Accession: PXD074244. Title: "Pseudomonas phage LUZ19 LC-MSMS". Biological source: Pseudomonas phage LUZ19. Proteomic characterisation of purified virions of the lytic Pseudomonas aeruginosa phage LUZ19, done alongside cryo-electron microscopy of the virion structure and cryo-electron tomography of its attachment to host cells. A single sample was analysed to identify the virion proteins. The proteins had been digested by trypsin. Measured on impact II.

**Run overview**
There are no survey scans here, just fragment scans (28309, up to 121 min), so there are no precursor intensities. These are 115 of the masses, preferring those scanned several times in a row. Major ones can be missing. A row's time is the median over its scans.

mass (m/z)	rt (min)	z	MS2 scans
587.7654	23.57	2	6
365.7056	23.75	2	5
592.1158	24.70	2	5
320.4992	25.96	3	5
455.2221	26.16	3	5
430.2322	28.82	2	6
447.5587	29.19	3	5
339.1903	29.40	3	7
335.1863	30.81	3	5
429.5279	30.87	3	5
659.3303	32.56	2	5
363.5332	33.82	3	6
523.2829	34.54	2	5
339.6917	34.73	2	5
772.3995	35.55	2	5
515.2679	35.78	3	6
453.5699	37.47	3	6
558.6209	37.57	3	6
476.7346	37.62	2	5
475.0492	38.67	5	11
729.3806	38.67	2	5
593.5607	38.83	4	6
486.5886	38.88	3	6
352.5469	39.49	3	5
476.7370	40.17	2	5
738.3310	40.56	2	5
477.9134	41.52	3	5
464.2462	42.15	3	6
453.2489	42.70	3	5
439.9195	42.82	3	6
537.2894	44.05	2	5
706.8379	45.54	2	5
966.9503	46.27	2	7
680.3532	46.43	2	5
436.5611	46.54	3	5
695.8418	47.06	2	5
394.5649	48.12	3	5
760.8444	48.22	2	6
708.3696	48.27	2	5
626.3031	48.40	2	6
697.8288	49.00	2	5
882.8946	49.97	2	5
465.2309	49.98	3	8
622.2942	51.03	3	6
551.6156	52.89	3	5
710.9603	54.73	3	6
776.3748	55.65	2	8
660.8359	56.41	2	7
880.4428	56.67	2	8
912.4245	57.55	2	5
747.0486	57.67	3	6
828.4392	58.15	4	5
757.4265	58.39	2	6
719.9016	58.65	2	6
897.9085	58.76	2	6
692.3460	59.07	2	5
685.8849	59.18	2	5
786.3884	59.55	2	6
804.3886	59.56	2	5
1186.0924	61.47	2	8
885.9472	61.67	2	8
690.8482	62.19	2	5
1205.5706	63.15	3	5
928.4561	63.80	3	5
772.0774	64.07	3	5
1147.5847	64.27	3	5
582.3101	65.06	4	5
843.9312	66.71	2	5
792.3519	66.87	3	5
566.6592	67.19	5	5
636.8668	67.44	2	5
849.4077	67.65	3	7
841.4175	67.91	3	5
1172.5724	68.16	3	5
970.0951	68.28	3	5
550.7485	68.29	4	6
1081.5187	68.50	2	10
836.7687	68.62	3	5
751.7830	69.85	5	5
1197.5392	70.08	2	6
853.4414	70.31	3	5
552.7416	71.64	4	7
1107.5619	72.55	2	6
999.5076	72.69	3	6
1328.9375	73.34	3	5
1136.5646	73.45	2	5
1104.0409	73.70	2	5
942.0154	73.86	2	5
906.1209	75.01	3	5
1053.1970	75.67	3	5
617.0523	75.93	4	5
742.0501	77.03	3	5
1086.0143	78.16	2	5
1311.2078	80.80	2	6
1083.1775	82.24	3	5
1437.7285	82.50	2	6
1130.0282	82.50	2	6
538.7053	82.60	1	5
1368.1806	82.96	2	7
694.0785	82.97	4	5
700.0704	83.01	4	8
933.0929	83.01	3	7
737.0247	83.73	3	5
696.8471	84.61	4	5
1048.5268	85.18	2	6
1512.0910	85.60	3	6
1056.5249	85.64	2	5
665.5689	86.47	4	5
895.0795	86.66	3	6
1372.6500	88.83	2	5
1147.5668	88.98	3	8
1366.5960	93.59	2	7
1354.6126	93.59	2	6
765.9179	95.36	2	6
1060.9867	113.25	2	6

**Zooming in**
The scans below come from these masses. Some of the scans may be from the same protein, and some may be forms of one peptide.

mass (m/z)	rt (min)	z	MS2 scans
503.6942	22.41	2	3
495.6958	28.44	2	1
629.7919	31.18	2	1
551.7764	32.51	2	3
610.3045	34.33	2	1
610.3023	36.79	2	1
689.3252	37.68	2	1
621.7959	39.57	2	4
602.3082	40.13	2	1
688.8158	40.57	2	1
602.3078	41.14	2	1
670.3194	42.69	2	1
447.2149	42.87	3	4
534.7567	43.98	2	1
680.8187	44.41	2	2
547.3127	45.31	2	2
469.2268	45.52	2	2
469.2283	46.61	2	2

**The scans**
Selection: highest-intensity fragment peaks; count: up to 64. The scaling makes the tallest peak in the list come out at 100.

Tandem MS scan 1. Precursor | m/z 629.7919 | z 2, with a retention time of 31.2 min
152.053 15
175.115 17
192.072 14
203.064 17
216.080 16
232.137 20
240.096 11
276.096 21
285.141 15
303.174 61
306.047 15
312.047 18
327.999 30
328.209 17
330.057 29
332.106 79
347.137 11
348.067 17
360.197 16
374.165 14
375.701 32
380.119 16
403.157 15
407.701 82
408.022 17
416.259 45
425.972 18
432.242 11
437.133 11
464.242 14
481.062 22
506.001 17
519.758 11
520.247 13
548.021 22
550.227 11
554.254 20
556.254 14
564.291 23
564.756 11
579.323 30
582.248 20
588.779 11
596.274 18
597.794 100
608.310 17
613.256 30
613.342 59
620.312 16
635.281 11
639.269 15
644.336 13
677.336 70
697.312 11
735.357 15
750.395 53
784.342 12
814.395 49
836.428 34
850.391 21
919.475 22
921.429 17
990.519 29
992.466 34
Peak labels: 175.115 -> y1 +R; 303.174 -> y2 +Q; 360.197 -> y3 +G; 620.312 -> y5 +LM[+15.9949]; 677.336 -> y6 +G; 814.395 -> y7 +H; 407.701 -> y7^2; 464.242 -> y8^2 +I; 203.064 -> b2 +SD; 332.106 -> b3 +E; 582.248 -> b5 +IH; 639.269 -> b6 +G; 613.342 -> y6-CH4SO; 750.395 -> y7-CH4SO; 375.701 -> y7-CH4SO^2; 432.242 -> y8-CH4SO^2; 519.758 -> y9-H2O^2; 520.247 -> y9-NH3^2; 554.254 -> a5; 597.794 -> prec-CH4SO^2
Likeliest peptide: SDEIHGLM[+15.9949]GQR (prob. 0.99)

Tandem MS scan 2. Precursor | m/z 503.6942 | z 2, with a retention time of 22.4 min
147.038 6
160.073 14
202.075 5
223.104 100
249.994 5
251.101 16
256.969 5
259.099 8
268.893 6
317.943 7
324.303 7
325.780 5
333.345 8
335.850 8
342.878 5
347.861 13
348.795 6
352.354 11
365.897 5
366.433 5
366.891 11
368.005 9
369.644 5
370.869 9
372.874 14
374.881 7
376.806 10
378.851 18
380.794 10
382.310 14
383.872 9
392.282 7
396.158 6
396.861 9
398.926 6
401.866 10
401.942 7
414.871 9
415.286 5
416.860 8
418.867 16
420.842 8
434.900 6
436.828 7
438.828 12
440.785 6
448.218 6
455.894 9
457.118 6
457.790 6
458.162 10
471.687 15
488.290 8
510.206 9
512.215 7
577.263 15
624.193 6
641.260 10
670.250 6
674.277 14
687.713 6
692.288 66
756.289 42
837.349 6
Peak labels: 512.215 -> y4; 641.260 -> y5 +E; 756.289 -> y6 +D; 251.101 -> b2 +SY; 577.263 -> y5-CH4SO; 692.288 -> y6-CH4SO; 369.644 -> y6-H2O^2; 624.193 -> b5-H2O; 223.104 -> a2
Likeliest peptide: SYDEM[+15.9949]M[+15.9949]AK (prob. 0.90)

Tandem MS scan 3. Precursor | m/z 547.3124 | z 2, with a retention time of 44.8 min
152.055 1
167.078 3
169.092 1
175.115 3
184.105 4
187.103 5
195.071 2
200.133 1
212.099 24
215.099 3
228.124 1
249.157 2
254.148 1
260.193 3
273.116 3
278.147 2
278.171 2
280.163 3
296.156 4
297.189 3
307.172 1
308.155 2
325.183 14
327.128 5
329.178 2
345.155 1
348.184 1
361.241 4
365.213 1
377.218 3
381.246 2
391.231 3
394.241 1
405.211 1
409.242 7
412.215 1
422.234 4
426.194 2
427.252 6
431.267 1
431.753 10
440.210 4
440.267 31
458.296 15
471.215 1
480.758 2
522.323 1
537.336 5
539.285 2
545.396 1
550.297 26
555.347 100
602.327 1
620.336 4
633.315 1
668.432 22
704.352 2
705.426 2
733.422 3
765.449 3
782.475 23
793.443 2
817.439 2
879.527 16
Peak labels: 260.193 -> y2 +IK; 361.241 -> y3 +T; 458.296 -> y4 +P; 555.347 -> y5 +P; 668.432 -> y6 +L; 782.475 -> y7 +N; 879.527 -> y8 +P; 440.267 -> y8^2; 215.099 -> b2 +VD; 426.194 -> b4 +PN; 539.285 -> b5 +L; 537.336 -> y5-H2O; 765.449 -> y7-NH3; 431.267 -> y8-H2O^2; 431.753 -> y8-NH3^2; 327.128 -> internal DPN; 409.242 -> internal LPPT; 440.210 -> internal DPNL; 620.336 -> internal PNLPPT
Likeliest peptide: VDPNLPPTIK (prob. 0.99)

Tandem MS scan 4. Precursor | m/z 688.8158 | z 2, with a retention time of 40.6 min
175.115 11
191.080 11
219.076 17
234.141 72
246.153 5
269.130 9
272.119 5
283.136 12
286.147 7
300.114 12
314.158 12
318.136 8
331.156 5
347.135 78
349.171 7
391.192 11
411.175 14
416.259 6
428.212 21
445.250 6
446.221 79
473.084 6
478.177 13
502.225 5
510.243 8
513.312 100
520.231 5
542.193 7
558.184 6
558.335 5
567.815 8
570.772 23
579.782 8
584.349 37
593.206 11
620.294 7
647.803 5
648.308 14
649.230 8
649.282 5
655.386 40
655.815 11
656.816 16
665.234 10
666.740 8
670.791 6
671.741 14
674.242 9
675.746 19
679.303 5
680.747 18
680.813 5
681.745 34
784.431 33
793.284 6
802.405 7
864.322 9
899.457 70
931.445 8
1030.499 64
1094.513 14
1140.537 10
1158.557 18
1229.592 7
Peak labels: 175.115 -> y1 +R; 246.153 -> y2 +A; 416.259 -> y4 +GL; 513.312 -> y5 +P; 584.349 -> y6 +A; 655.386 -> y7 +A; 784.431 -> y8 +E; 899.457 -> y9 +D; 1030.499 -> y10 +M; 1158.557 -> y11 +Q; 579.782 -> y11^2; 1229.592 -> y12 +A; 219.076 -> b2 +M[+15.9949]A; 347.135 -> b3 +Q; 478.177 -> b4 +M; 593.206 -> b5 +D; 793.284 -> b7 +EA; 864.322 -> b8 +A; 1140.537 -> y11-H2O; 570.772 -> y11-H2O^2; 656.816 -> prec-CH4SO^2
Likeliest peptide: M[+15.9949]AQMDEAAPGLAR (prob. 0.99)

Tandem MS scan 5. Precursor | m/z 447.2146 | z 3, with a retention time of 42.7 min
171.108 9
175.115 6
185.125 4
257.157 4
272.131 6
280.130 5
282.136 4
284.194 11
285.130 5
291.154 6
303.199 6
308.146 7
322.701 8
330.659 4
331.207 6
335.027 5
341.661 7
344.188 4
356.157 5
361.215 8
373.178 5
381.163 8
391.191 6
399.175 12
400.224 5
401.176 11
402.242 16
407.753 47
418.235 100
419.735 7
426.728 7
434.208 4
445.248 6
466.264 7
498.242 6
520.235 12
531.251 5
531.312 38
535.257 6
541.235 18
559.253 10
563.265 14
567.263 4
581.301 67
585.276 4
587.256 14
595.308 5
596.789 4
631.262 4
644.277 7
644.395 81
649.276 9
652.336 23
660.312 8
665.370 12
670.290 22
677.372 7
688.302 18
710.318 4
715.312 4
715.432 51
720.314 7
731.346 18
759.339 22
Peak labels: 175.115 -> y1 +R; 361.215 -> y3 +SV; 418.235 -> y4 +G; 581.301 -> y5 +Y; 291.154 -> y5^2; 652.336 -> y6 +A; 272.131 -> b2 +DR; 401.176 -> b3 +E; 587.256 -> b4 +W; 688.302 -> b5 +T; 759.339 -> b6 +A; 257.157 -> y2-NH3; 344.188 -> y3-NH3; 400.224 -> y4-H2O; 285.130 -> b4-H2O^2; 670.290 -> b5-H2O; 373.178 -> a3; 731.346 -> a6
Likeliest peptide: DREWTAYGSVR (prob. 0.99)

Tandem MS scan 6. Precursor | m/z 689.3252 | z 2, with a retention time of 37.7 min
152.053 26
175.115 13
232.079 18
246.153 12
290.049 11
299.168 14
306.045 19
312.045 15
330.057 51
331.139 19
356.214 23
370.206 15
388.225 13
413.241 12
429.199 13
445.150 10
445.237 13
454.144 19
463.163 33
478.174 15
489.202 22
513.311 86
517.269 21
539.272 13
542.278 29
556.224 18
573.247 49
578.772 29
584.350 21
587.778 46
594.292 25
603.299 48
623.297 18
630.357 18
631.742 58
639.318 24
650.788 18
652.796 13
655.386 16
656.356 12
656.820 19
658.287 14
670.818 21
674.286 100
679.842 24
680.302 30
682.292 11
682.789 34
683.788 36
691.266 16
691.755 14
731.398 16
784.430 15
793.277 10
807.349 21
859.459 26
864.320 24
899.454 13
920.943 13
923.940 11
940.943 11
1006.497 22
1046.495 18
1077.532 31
Peak labels: 246.153 -> y2 +AR; 513.311 -> y5 +PGL; 584.350 -> y6 +A; 655.386 -> y7 +A; 784.430 -> y8 +E; 899.454 -> y9 +D; 1046.495 -> y10 +M[+15.9949]; 587.778 -> y11^2 +Q; 623.297 -> y12^2 +A; 331.139 -> b3 +MAQ; 478.174 -> b4 +M[+15.9949]; 793.277 -> b7 +DEA; 864.320 -> b8 +A; 578.772 -> y11-H2O^2; 656.820 -> prec-CH4SO^2; 680.302 -> prec-NH3^2
Likeliest peptide: MAQM[+15.9949]DEAAPGLAR with an M+1 precursor (prob. 0.90)

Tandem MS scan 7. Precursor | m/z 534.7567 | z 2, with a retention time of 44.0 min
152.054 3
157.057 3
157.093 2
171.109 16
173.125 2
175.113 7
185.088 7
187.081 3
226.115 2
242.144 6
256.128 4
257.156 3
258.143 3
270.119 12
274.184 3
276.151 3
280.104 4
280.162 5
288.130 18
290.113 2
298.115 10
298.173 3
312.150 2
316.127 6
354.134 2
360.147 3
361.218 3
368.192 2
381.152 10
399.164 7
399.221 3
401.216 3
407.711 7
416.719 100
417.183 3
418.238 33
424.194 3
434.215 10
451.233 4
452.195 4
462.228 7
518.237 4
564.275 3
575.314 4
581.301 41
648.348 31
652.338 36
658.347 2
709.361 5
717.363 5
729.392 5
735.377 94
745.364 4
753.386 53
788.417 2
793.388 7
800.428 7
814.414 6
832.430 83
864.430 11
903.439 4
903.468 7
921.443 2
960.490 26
Relative to scan 5, the neutral mass is about 271.12 Da lighter. Recurring here: that scan's y3, y4, y5 and y6. Shifted by that mass: scan 5's b4 to 316.127 (b2 here).
Peak labels: 274.184 -> y2 +VR; 361.218 -> y3 +S; 418.238 -> y4 +G; 581.301 -> y5 +Y; 652.338 -> y6 +A; 753.386 -> y7 +T; 316.127 -> b2 +EW; 257.156 -> y2-NH3; 401.216 -> y4-NH3; 564.275 -> y5-NH3; 735.377 -> y7-H2O; 368.192 -> y7-H2O^2; 921.443 -> y8-H2O; 298.115 -> b2-H2O; 399.164 -> b3-H2O; 288.130 -> a2
Likeliest peptide: EWTAYGSVR (prob. 0.99)

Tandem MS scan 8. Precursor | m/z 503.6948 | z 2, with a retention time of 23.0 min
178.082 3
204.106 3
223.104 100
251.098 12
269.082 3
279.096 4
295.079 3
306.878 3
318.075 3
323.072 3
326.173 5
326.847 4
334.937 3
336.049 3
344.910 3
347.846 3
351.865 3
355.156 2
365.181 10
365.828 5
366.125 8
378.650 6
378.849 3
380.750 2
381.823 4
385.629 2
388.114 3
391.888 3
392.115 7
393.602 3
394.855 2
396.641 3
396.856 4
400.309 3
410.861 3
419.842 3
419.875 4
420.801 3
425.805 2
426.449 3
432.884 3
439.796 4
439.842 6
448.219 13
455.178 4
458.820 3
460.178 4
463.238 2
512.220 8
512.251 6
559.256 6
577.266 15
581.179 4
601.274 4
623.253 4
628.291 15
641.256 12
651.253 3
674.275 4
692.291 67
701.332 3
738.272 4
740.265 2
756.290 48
The same precursor as scan 2. Shared peaks include that scan's b2, y4, y5 and y6.
Peak labels: 365.181 -> y3 +M[+15.9949]AK; 512.220 -> y4 +M[+15.9949]; 641.256 -> y5 +E; 756.290 -> y6 +D; 378.650 -> y6^2; 460.178 -> y7^2 +Y; 251.098 -> b2 +SY; 366.125 -> b3 +D; 448.219 -> y4-CH4SO; 623.253 -> y5-H2O; 692.291 -> y6-CH4SO; 738.272 -> y6-H2O; 223.104 -> a2; 279.096 -> internal YD
Likeliest peptide: SYDEM[+15.9949]M[+15.9949]AK (prob. 0.99)

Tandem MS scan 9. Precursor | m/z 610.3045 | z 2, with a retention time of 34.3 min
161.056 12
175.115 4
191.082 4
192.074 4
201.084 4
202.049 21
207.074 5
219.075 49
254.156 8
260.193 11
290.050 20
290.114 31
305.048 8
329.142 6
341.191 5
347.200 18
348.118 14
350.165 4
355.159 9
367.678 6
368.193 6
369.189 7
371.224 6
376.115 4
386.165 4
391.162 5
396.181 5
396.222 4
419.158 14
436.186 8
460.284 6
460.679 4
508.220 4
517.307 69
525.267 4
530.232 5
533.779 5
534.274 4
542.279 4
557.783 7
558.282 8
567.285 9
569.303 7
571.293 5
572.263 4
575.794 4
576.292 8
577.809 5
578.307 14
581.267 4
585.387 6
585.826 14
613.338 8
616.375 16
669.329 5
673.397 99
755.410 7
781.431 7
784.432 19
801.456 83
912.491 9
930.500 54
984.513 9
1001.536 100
Peak labels: 347.200 -> y3 +TAR; 460.284 -> y4 +L; 517.307 -> y5 +G; 616.375 -> y6 +V; 673.397 -> y7 +G; 801.456 -> y8 +Q; 930.500 -> y9 +E; 1001.536 -> y10 +A; 290.114 -> b3 +AM[+15.9949]A; 419.158 -> b4 +E; 784.432 -> y8-NH3; 912.491 -> y9-H2O; 984.513 -> y10-NH3; 355.159 -> b4-CH4SO; 191.082 -> a2; 391.162 -> a4; 578.307 -> prec-CH4SO^2; 329.142 -> internal AEQ; 386.165 -> internal AEQG
Likeliest peptide: AM[+15.9949]AEQGVGLTAR (prob. 0.99)

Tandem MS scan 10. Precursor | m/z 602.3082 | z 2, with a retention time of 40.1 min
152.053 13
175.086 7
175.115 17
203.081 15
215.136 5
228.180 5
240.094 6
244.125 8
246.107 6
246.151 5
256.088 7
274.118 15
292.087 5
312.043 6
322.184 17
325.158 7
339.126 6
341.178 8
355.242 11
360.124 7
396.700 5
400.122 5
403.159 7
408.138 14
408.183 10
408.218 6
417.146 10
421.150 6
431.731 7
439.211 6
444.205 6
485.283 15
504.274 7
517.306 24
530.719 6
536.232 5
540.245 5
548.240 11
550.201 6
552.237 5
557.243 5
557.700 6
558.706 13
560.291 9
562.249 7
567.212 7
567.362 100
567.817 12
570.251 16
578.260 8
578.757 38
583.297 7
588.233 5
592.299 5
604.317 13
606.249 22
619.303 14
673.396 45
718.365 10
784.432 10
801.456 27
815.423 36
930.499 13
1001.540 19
Against scan 9, the neutral mass is about 15.99 Da lighter. Recurring here: that scan's y5, y7, y8, y9 and y10. Moved by the same mass: that scan's b3 to 274.118, b4 to 403.159.
Peak labels: 175.115 -> y1 +R; 246.151 -> y2 +A; 517.306 -> y5 +GLT; 673.396 -> y7 +GV; 801.456 -> y8 +Q; 930.499 -> y9 +E; 1001.540 -> y10 +A; 203.081 -> b2 +AM; 274.118 -> b3 +A; 403.159 -> b4 +E; 588.233 -> b6 +QG; 784.432 -> y8-NH3; 175.086 -> a2
Likeliest peptide: AMAEQGVGLTAR (prob. 0.99)

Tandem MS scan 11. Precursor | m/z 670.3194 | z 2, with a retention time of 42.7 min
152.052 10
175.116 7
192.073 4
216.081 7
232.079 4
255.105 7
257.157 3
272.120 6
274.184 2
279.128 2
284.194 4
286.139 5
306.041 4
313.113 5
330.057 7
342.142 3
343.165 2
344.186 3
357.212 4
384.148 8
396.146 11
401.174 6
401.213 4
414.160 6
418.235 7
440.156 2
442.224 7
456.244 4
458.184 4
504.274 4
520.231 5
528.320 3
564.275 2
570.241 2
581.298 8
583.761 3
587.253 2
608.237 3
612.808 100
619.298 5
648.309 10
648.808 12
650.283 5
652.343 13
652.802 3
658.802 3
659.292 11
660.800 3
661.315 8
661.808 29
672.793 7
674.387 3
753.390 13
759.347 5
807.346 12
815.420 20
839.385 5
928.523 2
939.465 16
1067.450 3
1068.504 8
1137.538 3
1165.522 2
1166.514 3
The same neutral mass as scan 5, at another charge and at about the same time. The peaks in common include that scan's b3, b4, b6, y1, y4, y5 and y6.
Peak labels: 175.116 -> y1 +R; 274.184 -> y2 +V; 418.235 -> y4 +GS; 581.298 -> y5 +Y; 652.343 -> y6 +A; 753.390 -> y7 +T; 939.465 -> y8 +W; 1068.504 -> y9 +E; 612.808 -> y10^2 +R; 401.174 -> b3 +DRE; 587.253 -> b4 +W; 759.347 -> b6 +TA; 1165.522 -> b10; 257.157 -> y2-NH3; 344.186 -> y3-NH3; 401.213 -> y4-NH3; 564.275 -> y5-NH3; 255.105 -> b2-NH3; 384.148 -> b3-NH3; 570.241 -> b4-NH3; 661.315 -> prec-H2O^2; 661.808 -> prec-NH3^2
Likeliest peptide: DREWTAYGSVR (prob. 0.99)

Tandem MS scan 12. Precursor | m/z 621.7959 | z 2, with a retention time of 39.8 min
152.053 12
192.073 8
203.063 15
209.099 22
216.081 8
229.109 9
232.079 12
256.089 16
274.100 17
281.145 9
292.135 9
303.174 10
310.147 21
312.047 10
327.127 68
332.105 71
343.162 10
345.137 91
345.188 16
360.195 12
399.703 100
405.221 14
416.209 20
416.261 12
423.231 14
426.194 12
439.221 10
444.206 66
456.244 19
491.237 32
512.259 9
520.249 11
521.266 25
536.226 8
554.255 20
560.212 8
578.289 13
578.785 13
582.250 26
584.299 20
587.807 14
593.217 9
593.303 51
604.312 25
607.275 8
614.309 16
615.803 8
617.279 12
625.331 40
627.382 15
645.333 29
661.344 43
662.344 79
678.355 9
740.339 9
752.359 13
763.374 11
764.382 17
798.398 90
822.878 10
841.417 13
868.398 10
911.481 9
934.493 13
Compared with scan 1, this peptide measures about 15.99 Da lighter. Recurring here: scan 1's b2, b3, b5, y2 and y3. Moved by the same mass, divided by the ion's charge: scan 1's y5 to 604.312, y6 to 661.344, y7 to 798.398, y7^2 to 399.703, y8^2 to 456.244.
Peak labels: 303.174 -> y2 +QR; 360.195 -> y3 +G; 491.237 -> y4 +M; 604.312 -> y5 +L; 661.344 -> y6 +G; 798.398 -> y7 +H; 399.703 -> y7^2; 911.481 -> y8 +I; 456.244 -> y8^2; 578.289 -> y10^2 +DE; 203.063 -> b2 +SD; 332.105 -> b3 +E; 582.250 -> b5 +IH; 752.359 -> b7 +GL; 512.259 -> y9-NH3^2; 554.255 -> a5; 578.785 -> y10^2 M+1
Likeliest peptide: SDEIHGLMGQR (prob. 0.99)

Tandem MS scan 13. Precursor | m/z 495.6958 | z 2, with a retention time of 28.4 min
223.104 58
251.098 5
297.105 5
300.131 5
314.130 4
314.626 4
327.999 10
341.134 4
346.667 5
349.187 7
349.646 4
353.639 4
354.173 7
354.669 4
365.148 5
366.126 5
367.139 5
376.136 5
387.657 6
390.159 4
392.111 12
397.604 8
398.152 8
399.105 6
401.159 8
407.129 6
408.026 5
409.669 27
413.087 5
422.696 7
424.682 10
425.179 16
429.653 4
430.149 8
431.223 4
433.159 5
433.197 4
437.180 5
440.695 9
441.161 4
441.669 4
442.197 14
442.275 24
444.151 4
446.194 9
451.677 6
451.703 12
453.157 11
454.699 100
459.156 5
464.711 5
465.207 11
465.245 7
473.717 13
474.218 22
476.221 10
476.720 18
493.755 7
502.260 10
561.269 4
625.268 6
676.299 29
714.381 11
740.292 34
Compared with scan 2, the neutral mass is about 16.00 Da lighter. The peaks in common include that scan's b2. Moved by the same mass: that scan's y5 to 625.268, y6 to 740.292.
Peak labels: 349.187 -> y3 +MAK; 625.268 -> y5 +EM[+15.9949]; 740.292 -> y6 +D; 251.098 -> b2 +SY; 366.126 -> b3 +D; 561.269 -> y5-CH4SO; 223.104 -> a2
Likeliest peptide: SYDEM[+15.9949]MAK (prob. 0.80) or SYDEMM[+15.9949]AK (prob. 0.05)
The site of the modification is ambiguous.

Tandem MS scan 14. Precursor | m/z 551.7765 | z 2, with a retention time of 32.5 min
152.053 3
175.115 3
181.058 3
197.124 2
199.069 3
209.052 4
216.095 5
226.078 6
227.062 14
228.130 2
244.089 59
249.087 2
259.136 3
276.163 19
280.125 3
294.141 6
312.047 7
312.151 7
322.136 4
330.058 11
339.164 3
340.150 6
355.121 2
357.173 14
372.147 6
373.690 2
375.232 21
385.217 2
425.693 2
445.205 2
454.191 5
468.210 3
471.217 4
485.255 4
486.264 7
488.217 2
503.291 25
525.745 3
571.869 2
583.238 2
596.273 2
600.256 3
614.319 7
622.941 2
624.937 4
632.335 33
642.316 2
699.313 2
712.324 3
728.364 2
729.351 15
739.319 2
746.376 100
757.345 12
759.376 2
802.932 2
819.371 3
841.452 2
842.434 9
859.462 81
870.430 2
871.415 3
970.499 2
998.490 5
Peak labels: 175.115 -> y1 +R; 276.163 -> y2 +T; 375.232 -> y3 +V; 503.291 -> y4 +Q; 632.335 -> y5 +E; 746.376 -> y6 +N; 373.690 -> y6^2; 859.462 -> y7 +L; 244.089 -> b2 +DQ; 357.173 -> b3 +L; 471.217 -> b4 +N; 600.256 -> b5 +E; 259.136 -> y2-NH3; 486.264 -> y4-NH3; 614.319 -> y5-H2O; 728.364 -> y6-H2O; 729.351 -> y6-NH3; 841.452 -> y7-H2O; 842.434 -> y7-NH3; 970.499 -> y8-NH3; 485.255 -> y8-H2O^2; 226.078 -> b2-H2O; 227.062 -> b2-NH3; 339.164 -> b3-H2O; 340.150 -> b3-NH3; 454.191 -> b4-NH3; 583.238 -> b5-NH3; 216.095 -> a2; 228.130 -> internal LN; 372.147 -> internal NEQ
Likeliest peptide: DQLNEQVTR (prob. 0.99)

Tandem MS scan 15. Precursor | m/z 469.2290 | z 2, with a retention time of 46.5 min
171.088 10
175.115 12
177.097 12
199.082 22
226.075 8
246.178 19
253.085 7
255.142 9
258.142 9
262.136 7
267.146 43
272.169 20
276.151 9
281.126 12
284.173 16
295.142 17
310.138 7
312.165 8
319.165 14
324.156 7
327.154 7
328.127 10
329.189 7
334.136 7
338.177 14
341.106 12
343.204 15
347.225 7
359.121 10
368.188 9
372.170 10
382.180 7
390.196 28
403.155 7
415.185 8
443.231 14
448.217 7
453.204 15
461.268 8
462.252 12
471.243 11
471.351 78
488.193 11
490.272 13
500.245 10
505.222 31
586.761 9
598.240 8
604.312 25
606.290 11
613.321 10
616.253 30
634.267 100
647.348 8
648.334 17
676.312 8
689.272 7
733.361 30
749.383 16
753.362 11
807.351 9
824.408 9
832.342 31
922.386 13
Peak labels: 175.115 -> y1 +R; 272.169 -> y2 +P; 343.204 -> y3 +A; 490.272 -> y4 +F; 604.312 -> y5 +N; 733.361 -> y6 +E; 334.136 -> b3 +GFE; 255.142 -> y2-NH3
Likeliest peptide: GFENFAPR (prob. 0.90)

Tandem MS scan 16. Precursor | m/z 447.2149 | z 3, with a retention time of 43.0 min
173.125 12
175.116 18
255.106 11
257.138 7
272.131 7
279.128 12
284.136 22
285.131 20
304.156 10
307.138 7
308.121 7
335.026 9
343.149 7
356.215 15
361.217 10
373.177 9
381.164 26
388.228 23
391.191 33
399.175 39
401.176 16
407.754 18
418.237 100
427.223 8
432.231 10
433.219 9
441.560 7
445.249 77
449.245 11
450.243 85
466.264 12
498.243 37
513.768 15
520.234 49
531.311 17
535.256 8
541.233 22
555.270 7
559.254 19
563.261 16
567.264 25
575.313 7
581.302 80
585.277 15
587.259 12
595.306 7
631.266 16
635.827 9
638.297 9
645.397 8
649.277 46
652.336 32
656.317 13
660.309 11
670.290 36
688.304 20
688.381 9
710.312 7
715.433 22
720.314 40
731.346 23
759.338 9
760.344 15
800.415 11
Same precursor as scan 5 and at about the same time. Recurring here: that scan's b4, b5, b6, y1, y3, y4, y5 and y6.
Peak labels: 175.116 -> y1 +R; 361.217 -> y3 +SV; 418.237 -> y4 +G; 581.302 -> y5 +Y; 652.336 -> y6 +A; 272.131 -> b2 +DR; 401.176 -> b3 +E; 587.259 -> b4 +W; 688.304 -> b5 +T; 759.338 -> b6 +A; 255.106 -> b2-NH3; 285.131 -> b4-H2O^2; 670.290 -> b5-H2O; 373.177 -> a3; 660.309 -> a5; 731.346 -> a6; 308.121 -> internal YGS
Likeliest peptide: DREWTAYGSVR (prob. 0.99)

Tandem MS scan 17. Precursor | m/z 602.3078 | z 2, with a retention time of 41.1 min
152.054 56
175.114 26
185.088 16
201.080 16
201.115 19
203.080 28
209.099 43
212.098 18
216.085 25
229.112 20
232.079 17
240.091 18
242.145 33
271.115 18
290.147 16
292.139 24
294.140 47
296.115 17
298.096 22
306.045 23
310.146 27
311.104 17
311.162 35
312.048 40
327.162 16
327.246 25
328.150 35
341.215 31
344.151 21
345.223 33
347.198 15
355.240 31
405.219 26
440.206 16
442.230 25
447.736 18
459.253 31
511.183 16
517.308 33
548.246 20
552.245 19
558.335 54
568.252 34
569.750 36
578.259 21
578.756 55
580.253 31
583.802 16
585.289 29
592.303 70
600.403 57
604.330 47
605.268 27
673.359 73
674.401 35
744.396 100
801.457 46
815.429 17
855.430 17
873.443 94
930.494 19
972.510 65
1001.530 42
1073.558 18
Same precursor as scan 10. Shared peaks include that scan's b2, y1, y5, y8, y9 and y10.
Peak labels: 175.114 -> y1 +R; 347.198 -> y3 +TA; 517.308 -> y5 +GL; 801.457 -> y8 +QGV; 930.494 -> y9 +E; 1001.530 -> y10 +A; 203.080 -> b2 +AM
Likeliest peptide: AMAEQGVGLTAR (prob. 0.90)
Apparently also in the isolation window: QTVEADVNGLR (2+, m/z 601.31): 345.223 -> y3; 558.335 -> y5; 673.359 -> y6; 744.396 -> y7; 972.510 -> y9; 1073.558 -> y10

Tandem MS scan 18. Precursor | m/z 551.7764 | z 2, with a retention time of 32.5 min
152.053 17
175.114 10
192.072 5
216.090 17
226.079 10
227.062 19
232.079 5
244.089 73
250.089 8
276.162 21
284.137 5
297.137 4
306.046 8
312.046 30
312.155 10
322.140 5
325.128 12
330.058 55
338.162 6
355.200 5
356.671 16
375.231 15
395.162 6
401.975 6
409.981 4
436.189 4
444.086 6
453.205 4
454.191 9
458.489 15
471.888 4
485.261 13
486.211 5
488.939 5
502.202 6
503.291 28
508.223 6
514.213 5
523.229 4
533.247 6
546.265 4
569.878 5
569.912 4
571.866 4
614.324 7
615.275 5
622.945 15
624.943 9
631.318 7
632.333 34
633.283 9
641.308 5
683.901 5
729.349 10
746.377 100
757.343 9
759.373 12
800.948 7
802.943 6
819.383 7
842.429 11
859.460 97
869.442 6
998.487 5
The same precursor as scan 14 and at about the same time. Shared peaks include scan 14's b2, y2, y3, y4, y5, y6 and y7.
Peak labels: 276.162 -> y2 +TR; 375.231 -> y3 +V; 503.291 -> y4 +Q; 632.333 -> y5 +E; 746.377 -> y6 +N; 859.460 -> y7 +L; 244.089 -> b2 +DQ; 614.324 -> y5-H2O; 729.349 -> y6-NH3; 842.429 -> y7-NH3; 485.261 -> y8-H2O^2; 226.079 -> b2-H2O; 227.062 -> b2-NH3; 453.205 -> b4-H2O; 454.191 -> b4-NH3
Likeliest peptide: DQLNEQVTR (prob. 0.99)

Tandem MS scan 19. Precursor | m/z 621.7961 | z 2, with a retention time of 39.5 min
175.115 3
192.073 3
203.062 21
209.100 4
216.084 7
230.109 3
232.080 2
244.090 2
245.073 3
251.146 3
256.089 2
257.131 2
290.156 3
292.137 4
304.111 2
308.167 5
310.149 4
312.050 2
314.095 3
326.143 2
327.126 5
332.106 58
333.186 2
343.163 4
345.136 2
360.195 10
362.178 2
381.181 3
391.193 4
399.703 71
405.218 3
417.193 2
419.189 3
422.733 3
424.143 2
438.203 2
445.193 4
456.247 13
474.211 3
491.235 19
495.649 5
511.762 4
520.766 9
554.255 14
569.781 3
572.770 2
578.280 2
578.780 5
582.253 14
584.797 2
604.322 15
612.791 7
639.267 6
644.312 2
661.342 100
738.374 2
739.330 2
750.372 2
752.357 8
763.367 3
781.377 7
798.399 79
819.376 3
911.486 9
The same precursor as scan 12 and at about the same time. Shared peaks include that scan's y4, y5, y6, y7, y7^2, y8, y8^2 and y10^2.
Peak labels: 360.195 -> y3 +GQR; 491.235 -> y4 +M; 604.322 -> y5 +L; 661.342 -> y6 +G; 798.399 -> y7 +H; 399.703 -> y7^2; 911.486 -> y8 +I; 456.247 -> y8^2; 520.766 -> y9^2 +E; 578.280 -> y10^2 +D; 203.062 -> b2 +SD; 332.106 -> b3 +E; 445.193 -> b4 +I; 582.253 -> b5 +H; 639.267 -> b6 +G; 752.357 -> b7 +L; 474.211 -> y4-NH3; 644.312 -> y6-NH3; 781.377 -> y7-NH3; 391.193 -> y7-NH3^2; 511.762 -> y9-H2O^2; 314.095 -> b3-H2O; 304.111 -> a3; 417.193 -> a4; 554.255 -> a5; 612.791 -> prec-H2O^2
Likeliest peptide: SDEIHGLMGQR (prob. 0.99)

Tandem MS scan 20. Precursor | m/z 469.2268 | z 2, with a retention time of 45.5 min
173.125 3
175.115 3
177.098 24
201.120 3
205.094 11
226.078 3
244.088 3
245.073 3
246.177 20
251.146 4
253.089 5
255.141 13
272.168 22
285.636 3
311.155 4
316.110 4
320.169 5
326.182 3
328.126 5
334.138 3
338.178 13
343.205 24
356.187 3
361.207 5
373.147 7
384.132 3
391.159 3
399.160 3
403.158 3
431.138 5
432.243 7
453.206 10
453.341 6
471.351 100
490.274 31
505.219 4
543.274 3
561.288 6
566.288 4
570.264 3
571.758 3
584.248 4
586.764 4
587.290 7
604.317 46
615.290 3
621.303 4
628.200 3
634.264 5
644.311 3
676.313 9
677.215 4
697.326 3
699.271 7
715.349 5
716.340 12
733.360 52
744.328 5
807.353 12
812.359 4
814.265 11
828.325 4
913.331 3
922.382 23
The same precursor as scan 15. Shared peaks include scan 15's b3, y1, y2, y3, y4, y5 and y6.
Peak labels: 175.115 -> y1 +R; 272.168 -> y2 +P; 343.205 -> y3 +A; 490.274 -> y4 +F; 604.317 -> y5 +N; 733.360 -> y6 +E; 205.094 -> b2 +GF; 334.138 -> b3 +E; 255.141 -> y2-NH3; 326.182 -> y3-NH3; 587.290 -> y5-NH3; 715.349 -> y6-H2O; 716.340 -> y6-NH3; 177.098 -> a2; 373.147 -> internal FEN-H2O; 391.159 -> internal FEN
Likeliest peptide: GFENFAPR (prob. 0.99)

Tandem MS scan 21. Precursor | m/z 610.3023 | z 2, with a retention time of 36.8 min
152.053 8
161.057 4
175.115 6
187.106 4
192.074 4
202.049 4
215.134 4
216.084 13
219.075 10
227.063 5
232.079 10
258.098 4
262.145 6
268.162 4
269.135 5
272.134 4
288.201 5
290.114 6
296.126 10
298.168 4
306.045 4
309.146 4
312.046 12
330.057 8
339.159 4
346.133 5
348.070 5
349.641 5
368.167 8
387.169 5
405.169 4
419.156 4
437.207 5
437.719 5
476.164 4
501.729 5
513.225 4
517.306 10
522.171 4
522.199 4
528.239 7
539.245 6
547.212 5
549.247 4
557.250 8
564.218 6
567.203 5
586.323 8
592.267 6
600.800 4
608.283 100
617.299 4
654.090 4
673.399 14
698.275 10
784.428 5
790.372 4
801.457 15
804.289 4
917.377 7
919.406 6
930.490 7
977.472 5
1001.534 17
The same precursor as scan 9, but 2 min later. Recurring here: that scan's b3, b4, y5, y7, y8, y9 and y10.
Peak labels: 175.115 -> y1 +R; 517.306 -> y5; 673.399 -> y7 +GV; 801.457 -> y8 +Q; 930.490 -> y9 +E; 1001.534 -> y10 +A; 219.075 -> b2 +AM[+15.9949]; 290.114 -> b3 +A; 419.156 -> b4 +E; 547.212 -> b5 +Q; 784.428 -> y8-NH3
Likeliest peptide: AM[+15.9949]AEQGVGLTAR (prob. 0.90)

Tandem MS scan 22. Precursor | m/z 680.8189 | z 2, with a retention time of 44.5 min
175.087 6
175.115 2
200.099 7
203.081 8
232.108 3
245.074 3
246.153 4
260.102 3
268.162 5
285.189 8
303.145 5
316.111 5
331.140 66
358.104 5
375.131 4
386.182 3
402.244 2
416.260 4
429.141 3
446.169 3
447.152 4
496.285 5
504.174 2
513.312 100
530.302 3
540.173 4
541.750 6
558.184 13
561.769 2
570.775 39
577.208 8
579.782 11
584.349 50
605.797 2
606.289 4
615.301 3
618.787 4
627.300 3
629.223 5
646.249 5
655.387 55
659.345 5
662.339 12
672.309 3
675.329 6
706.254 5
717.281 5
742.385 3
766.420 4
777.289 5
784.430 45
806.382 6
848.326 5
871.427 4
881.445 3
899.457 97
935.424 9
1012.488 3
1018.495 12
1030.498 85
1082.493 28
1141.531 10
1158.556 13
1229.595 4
Against scan 4, the neutral mass is about 15.99 Da lighter. The peaks in common include scan 4's y6, y7, y8, y9, y10, y11, y11^2 and y12. Shifted by that mass: that scan's b2 to 203.081, b3 to 331.140, b5 to 577.208, b7 to 777.289, b8 to 848.326.
Peak labels: 246.153 -> y2 +AR; 416.260 -> y4 +GL; 513.312 -> y5 +P; 584.349 -> y6 +A; 655.387 -> y7 +A; 784.430 -> y8 +E; 899.457 -> y9 +D; 1030.498 -> y10 +M; 1158.556 -> y11 +Q; 579.782 -> y11^2; 1229.595 -> y12 +A; 615.301 -> y12^2; 203.081 -> b2 +MA; 331.140 -> b3 +Q; 577.208 -> b5 +MD; 706.254 -> b6 +E; 777.289 -> b7 +A; 848.326 -> b8 +A; 496.285 -> y5-NH3; 766.420 -> y8-H2O; 881.445 -> y9-H2O; 1012.488 -> y10-H2O; 1141.531 -> y11-NH3; 570.775 -> y11-H2O^2; 606.289 -> y12-H2O^2; 175.087 -> a2; 303.145 -> a3; 672.309 -> prec-NH3^2; 316.111 -> internal DEA; 375.131 -> internal QMD; 446.169 -> internal AQMD; 447.152 -> internal MDEA; 504.174 -> internal QMDE
Likeliest peptide: MAQMDEAAPGLAR (prob. 0.99)

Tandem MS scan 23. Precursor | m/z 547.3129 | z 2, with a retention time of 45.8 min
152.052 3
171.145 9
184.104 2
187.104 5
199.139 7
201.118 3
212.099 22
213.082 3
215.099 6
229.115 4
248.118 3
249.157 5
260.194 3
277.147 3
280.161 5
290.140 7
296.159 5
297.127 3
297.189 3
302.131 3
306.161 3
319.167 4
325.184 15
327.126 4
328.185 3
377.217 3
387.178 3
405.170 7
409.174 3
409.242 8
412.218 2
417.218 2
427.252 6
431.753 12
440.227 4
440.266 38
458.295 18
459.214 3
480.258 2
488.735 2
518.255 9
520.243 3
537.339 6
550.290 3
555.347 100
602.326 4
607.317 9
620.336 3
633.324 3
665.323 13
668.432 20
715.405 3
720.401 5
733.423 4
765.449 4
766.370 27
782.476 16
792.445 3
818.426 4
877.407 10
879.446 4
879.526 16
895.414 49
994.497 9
The same precursor as scan 3. The peaks in common include that scan's b2, y2, y4, y5, y6, y7, y8 and y8^2.
Peak labels: 260.194 -> y2 +IK; 458.295 -> y4 +PT; 555.347 -> y5 +P; 668.432 -> y6 +L; 782.476 -> y7 +N; 879.526 -> y8 +P; 440.266 -> y8^2; 215.099 -> b2 +VD; 537.339 -> y5-H2O; 765.449 -> y7-NH3; 431.753 -> y8-NH3^2; 409.174 -> b4-NH3; 187.104 -> a2; 296.159 -> internal PPT; 325.184 -> internal PNL; 327.126 -> internal DPN; 409.242 -> internal LPPT; 620.336 -> internal PNLPPT
Likeliest peptide: VDPNLPPTIK (prob. 0.99)

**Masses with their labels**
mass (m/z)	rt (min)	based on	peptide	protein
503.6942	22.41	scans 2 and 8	SYDEM[+15.9949]M[+15.9949]AK	gp37
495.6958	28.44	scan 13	SYDEM[+15.9949]MAK (site uncertain)	gp37
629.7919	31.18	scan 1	SDEIHGLM[+15.9949]GQR	gp37
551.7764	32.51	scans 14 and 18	DQLNEQVTR	gp37
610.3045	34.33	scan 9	AM[+15.9949]AEQGVGLTAR	gp37
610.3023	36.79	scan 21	AM[+15.9949]AEQGVGLTAR	gp37
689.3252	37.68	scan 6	MAQM[+15.9949]DEAAPGLAR with an M+1 precursor	gp37
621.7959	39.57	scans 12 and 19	SDEIHGLMGQR	gp37
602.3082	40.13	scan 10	AMAEQGVGLTAR	gp37
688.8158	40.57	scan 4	M[+15.9949]AQMDEAAPGLAR	gp37
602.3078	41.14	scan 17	AMAEQGVGLTAR	gp37
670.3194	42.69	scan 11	DREWTAYGSVR	gp37
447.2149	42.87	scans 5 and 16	DREWTAYGSVR	gp37
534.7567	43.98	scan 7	EWTAYGSVR	gp37
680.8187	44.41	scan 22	MAQMDEAAPGLAR	gp37
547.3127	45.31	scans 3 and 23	VDPNLPPTIK	gp37
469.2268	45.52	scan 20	GFENFAPR	gp37
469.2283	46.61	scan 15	GFENFAPR	gp37

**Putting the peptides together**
- Scans 1, 2, 3, 4, 5, 6, 7, 8, 9, 10, 11, 12, 13, 14, 15, 16, 17, 18, 19, 20, 21, 22 and 23: 9 peptides of Internal virion protein (gp37, A9J7C5). These scans cover residues 657-676, 688-696, 702-722, 728-738, 746-753 and 766-778 of its 1337 residues.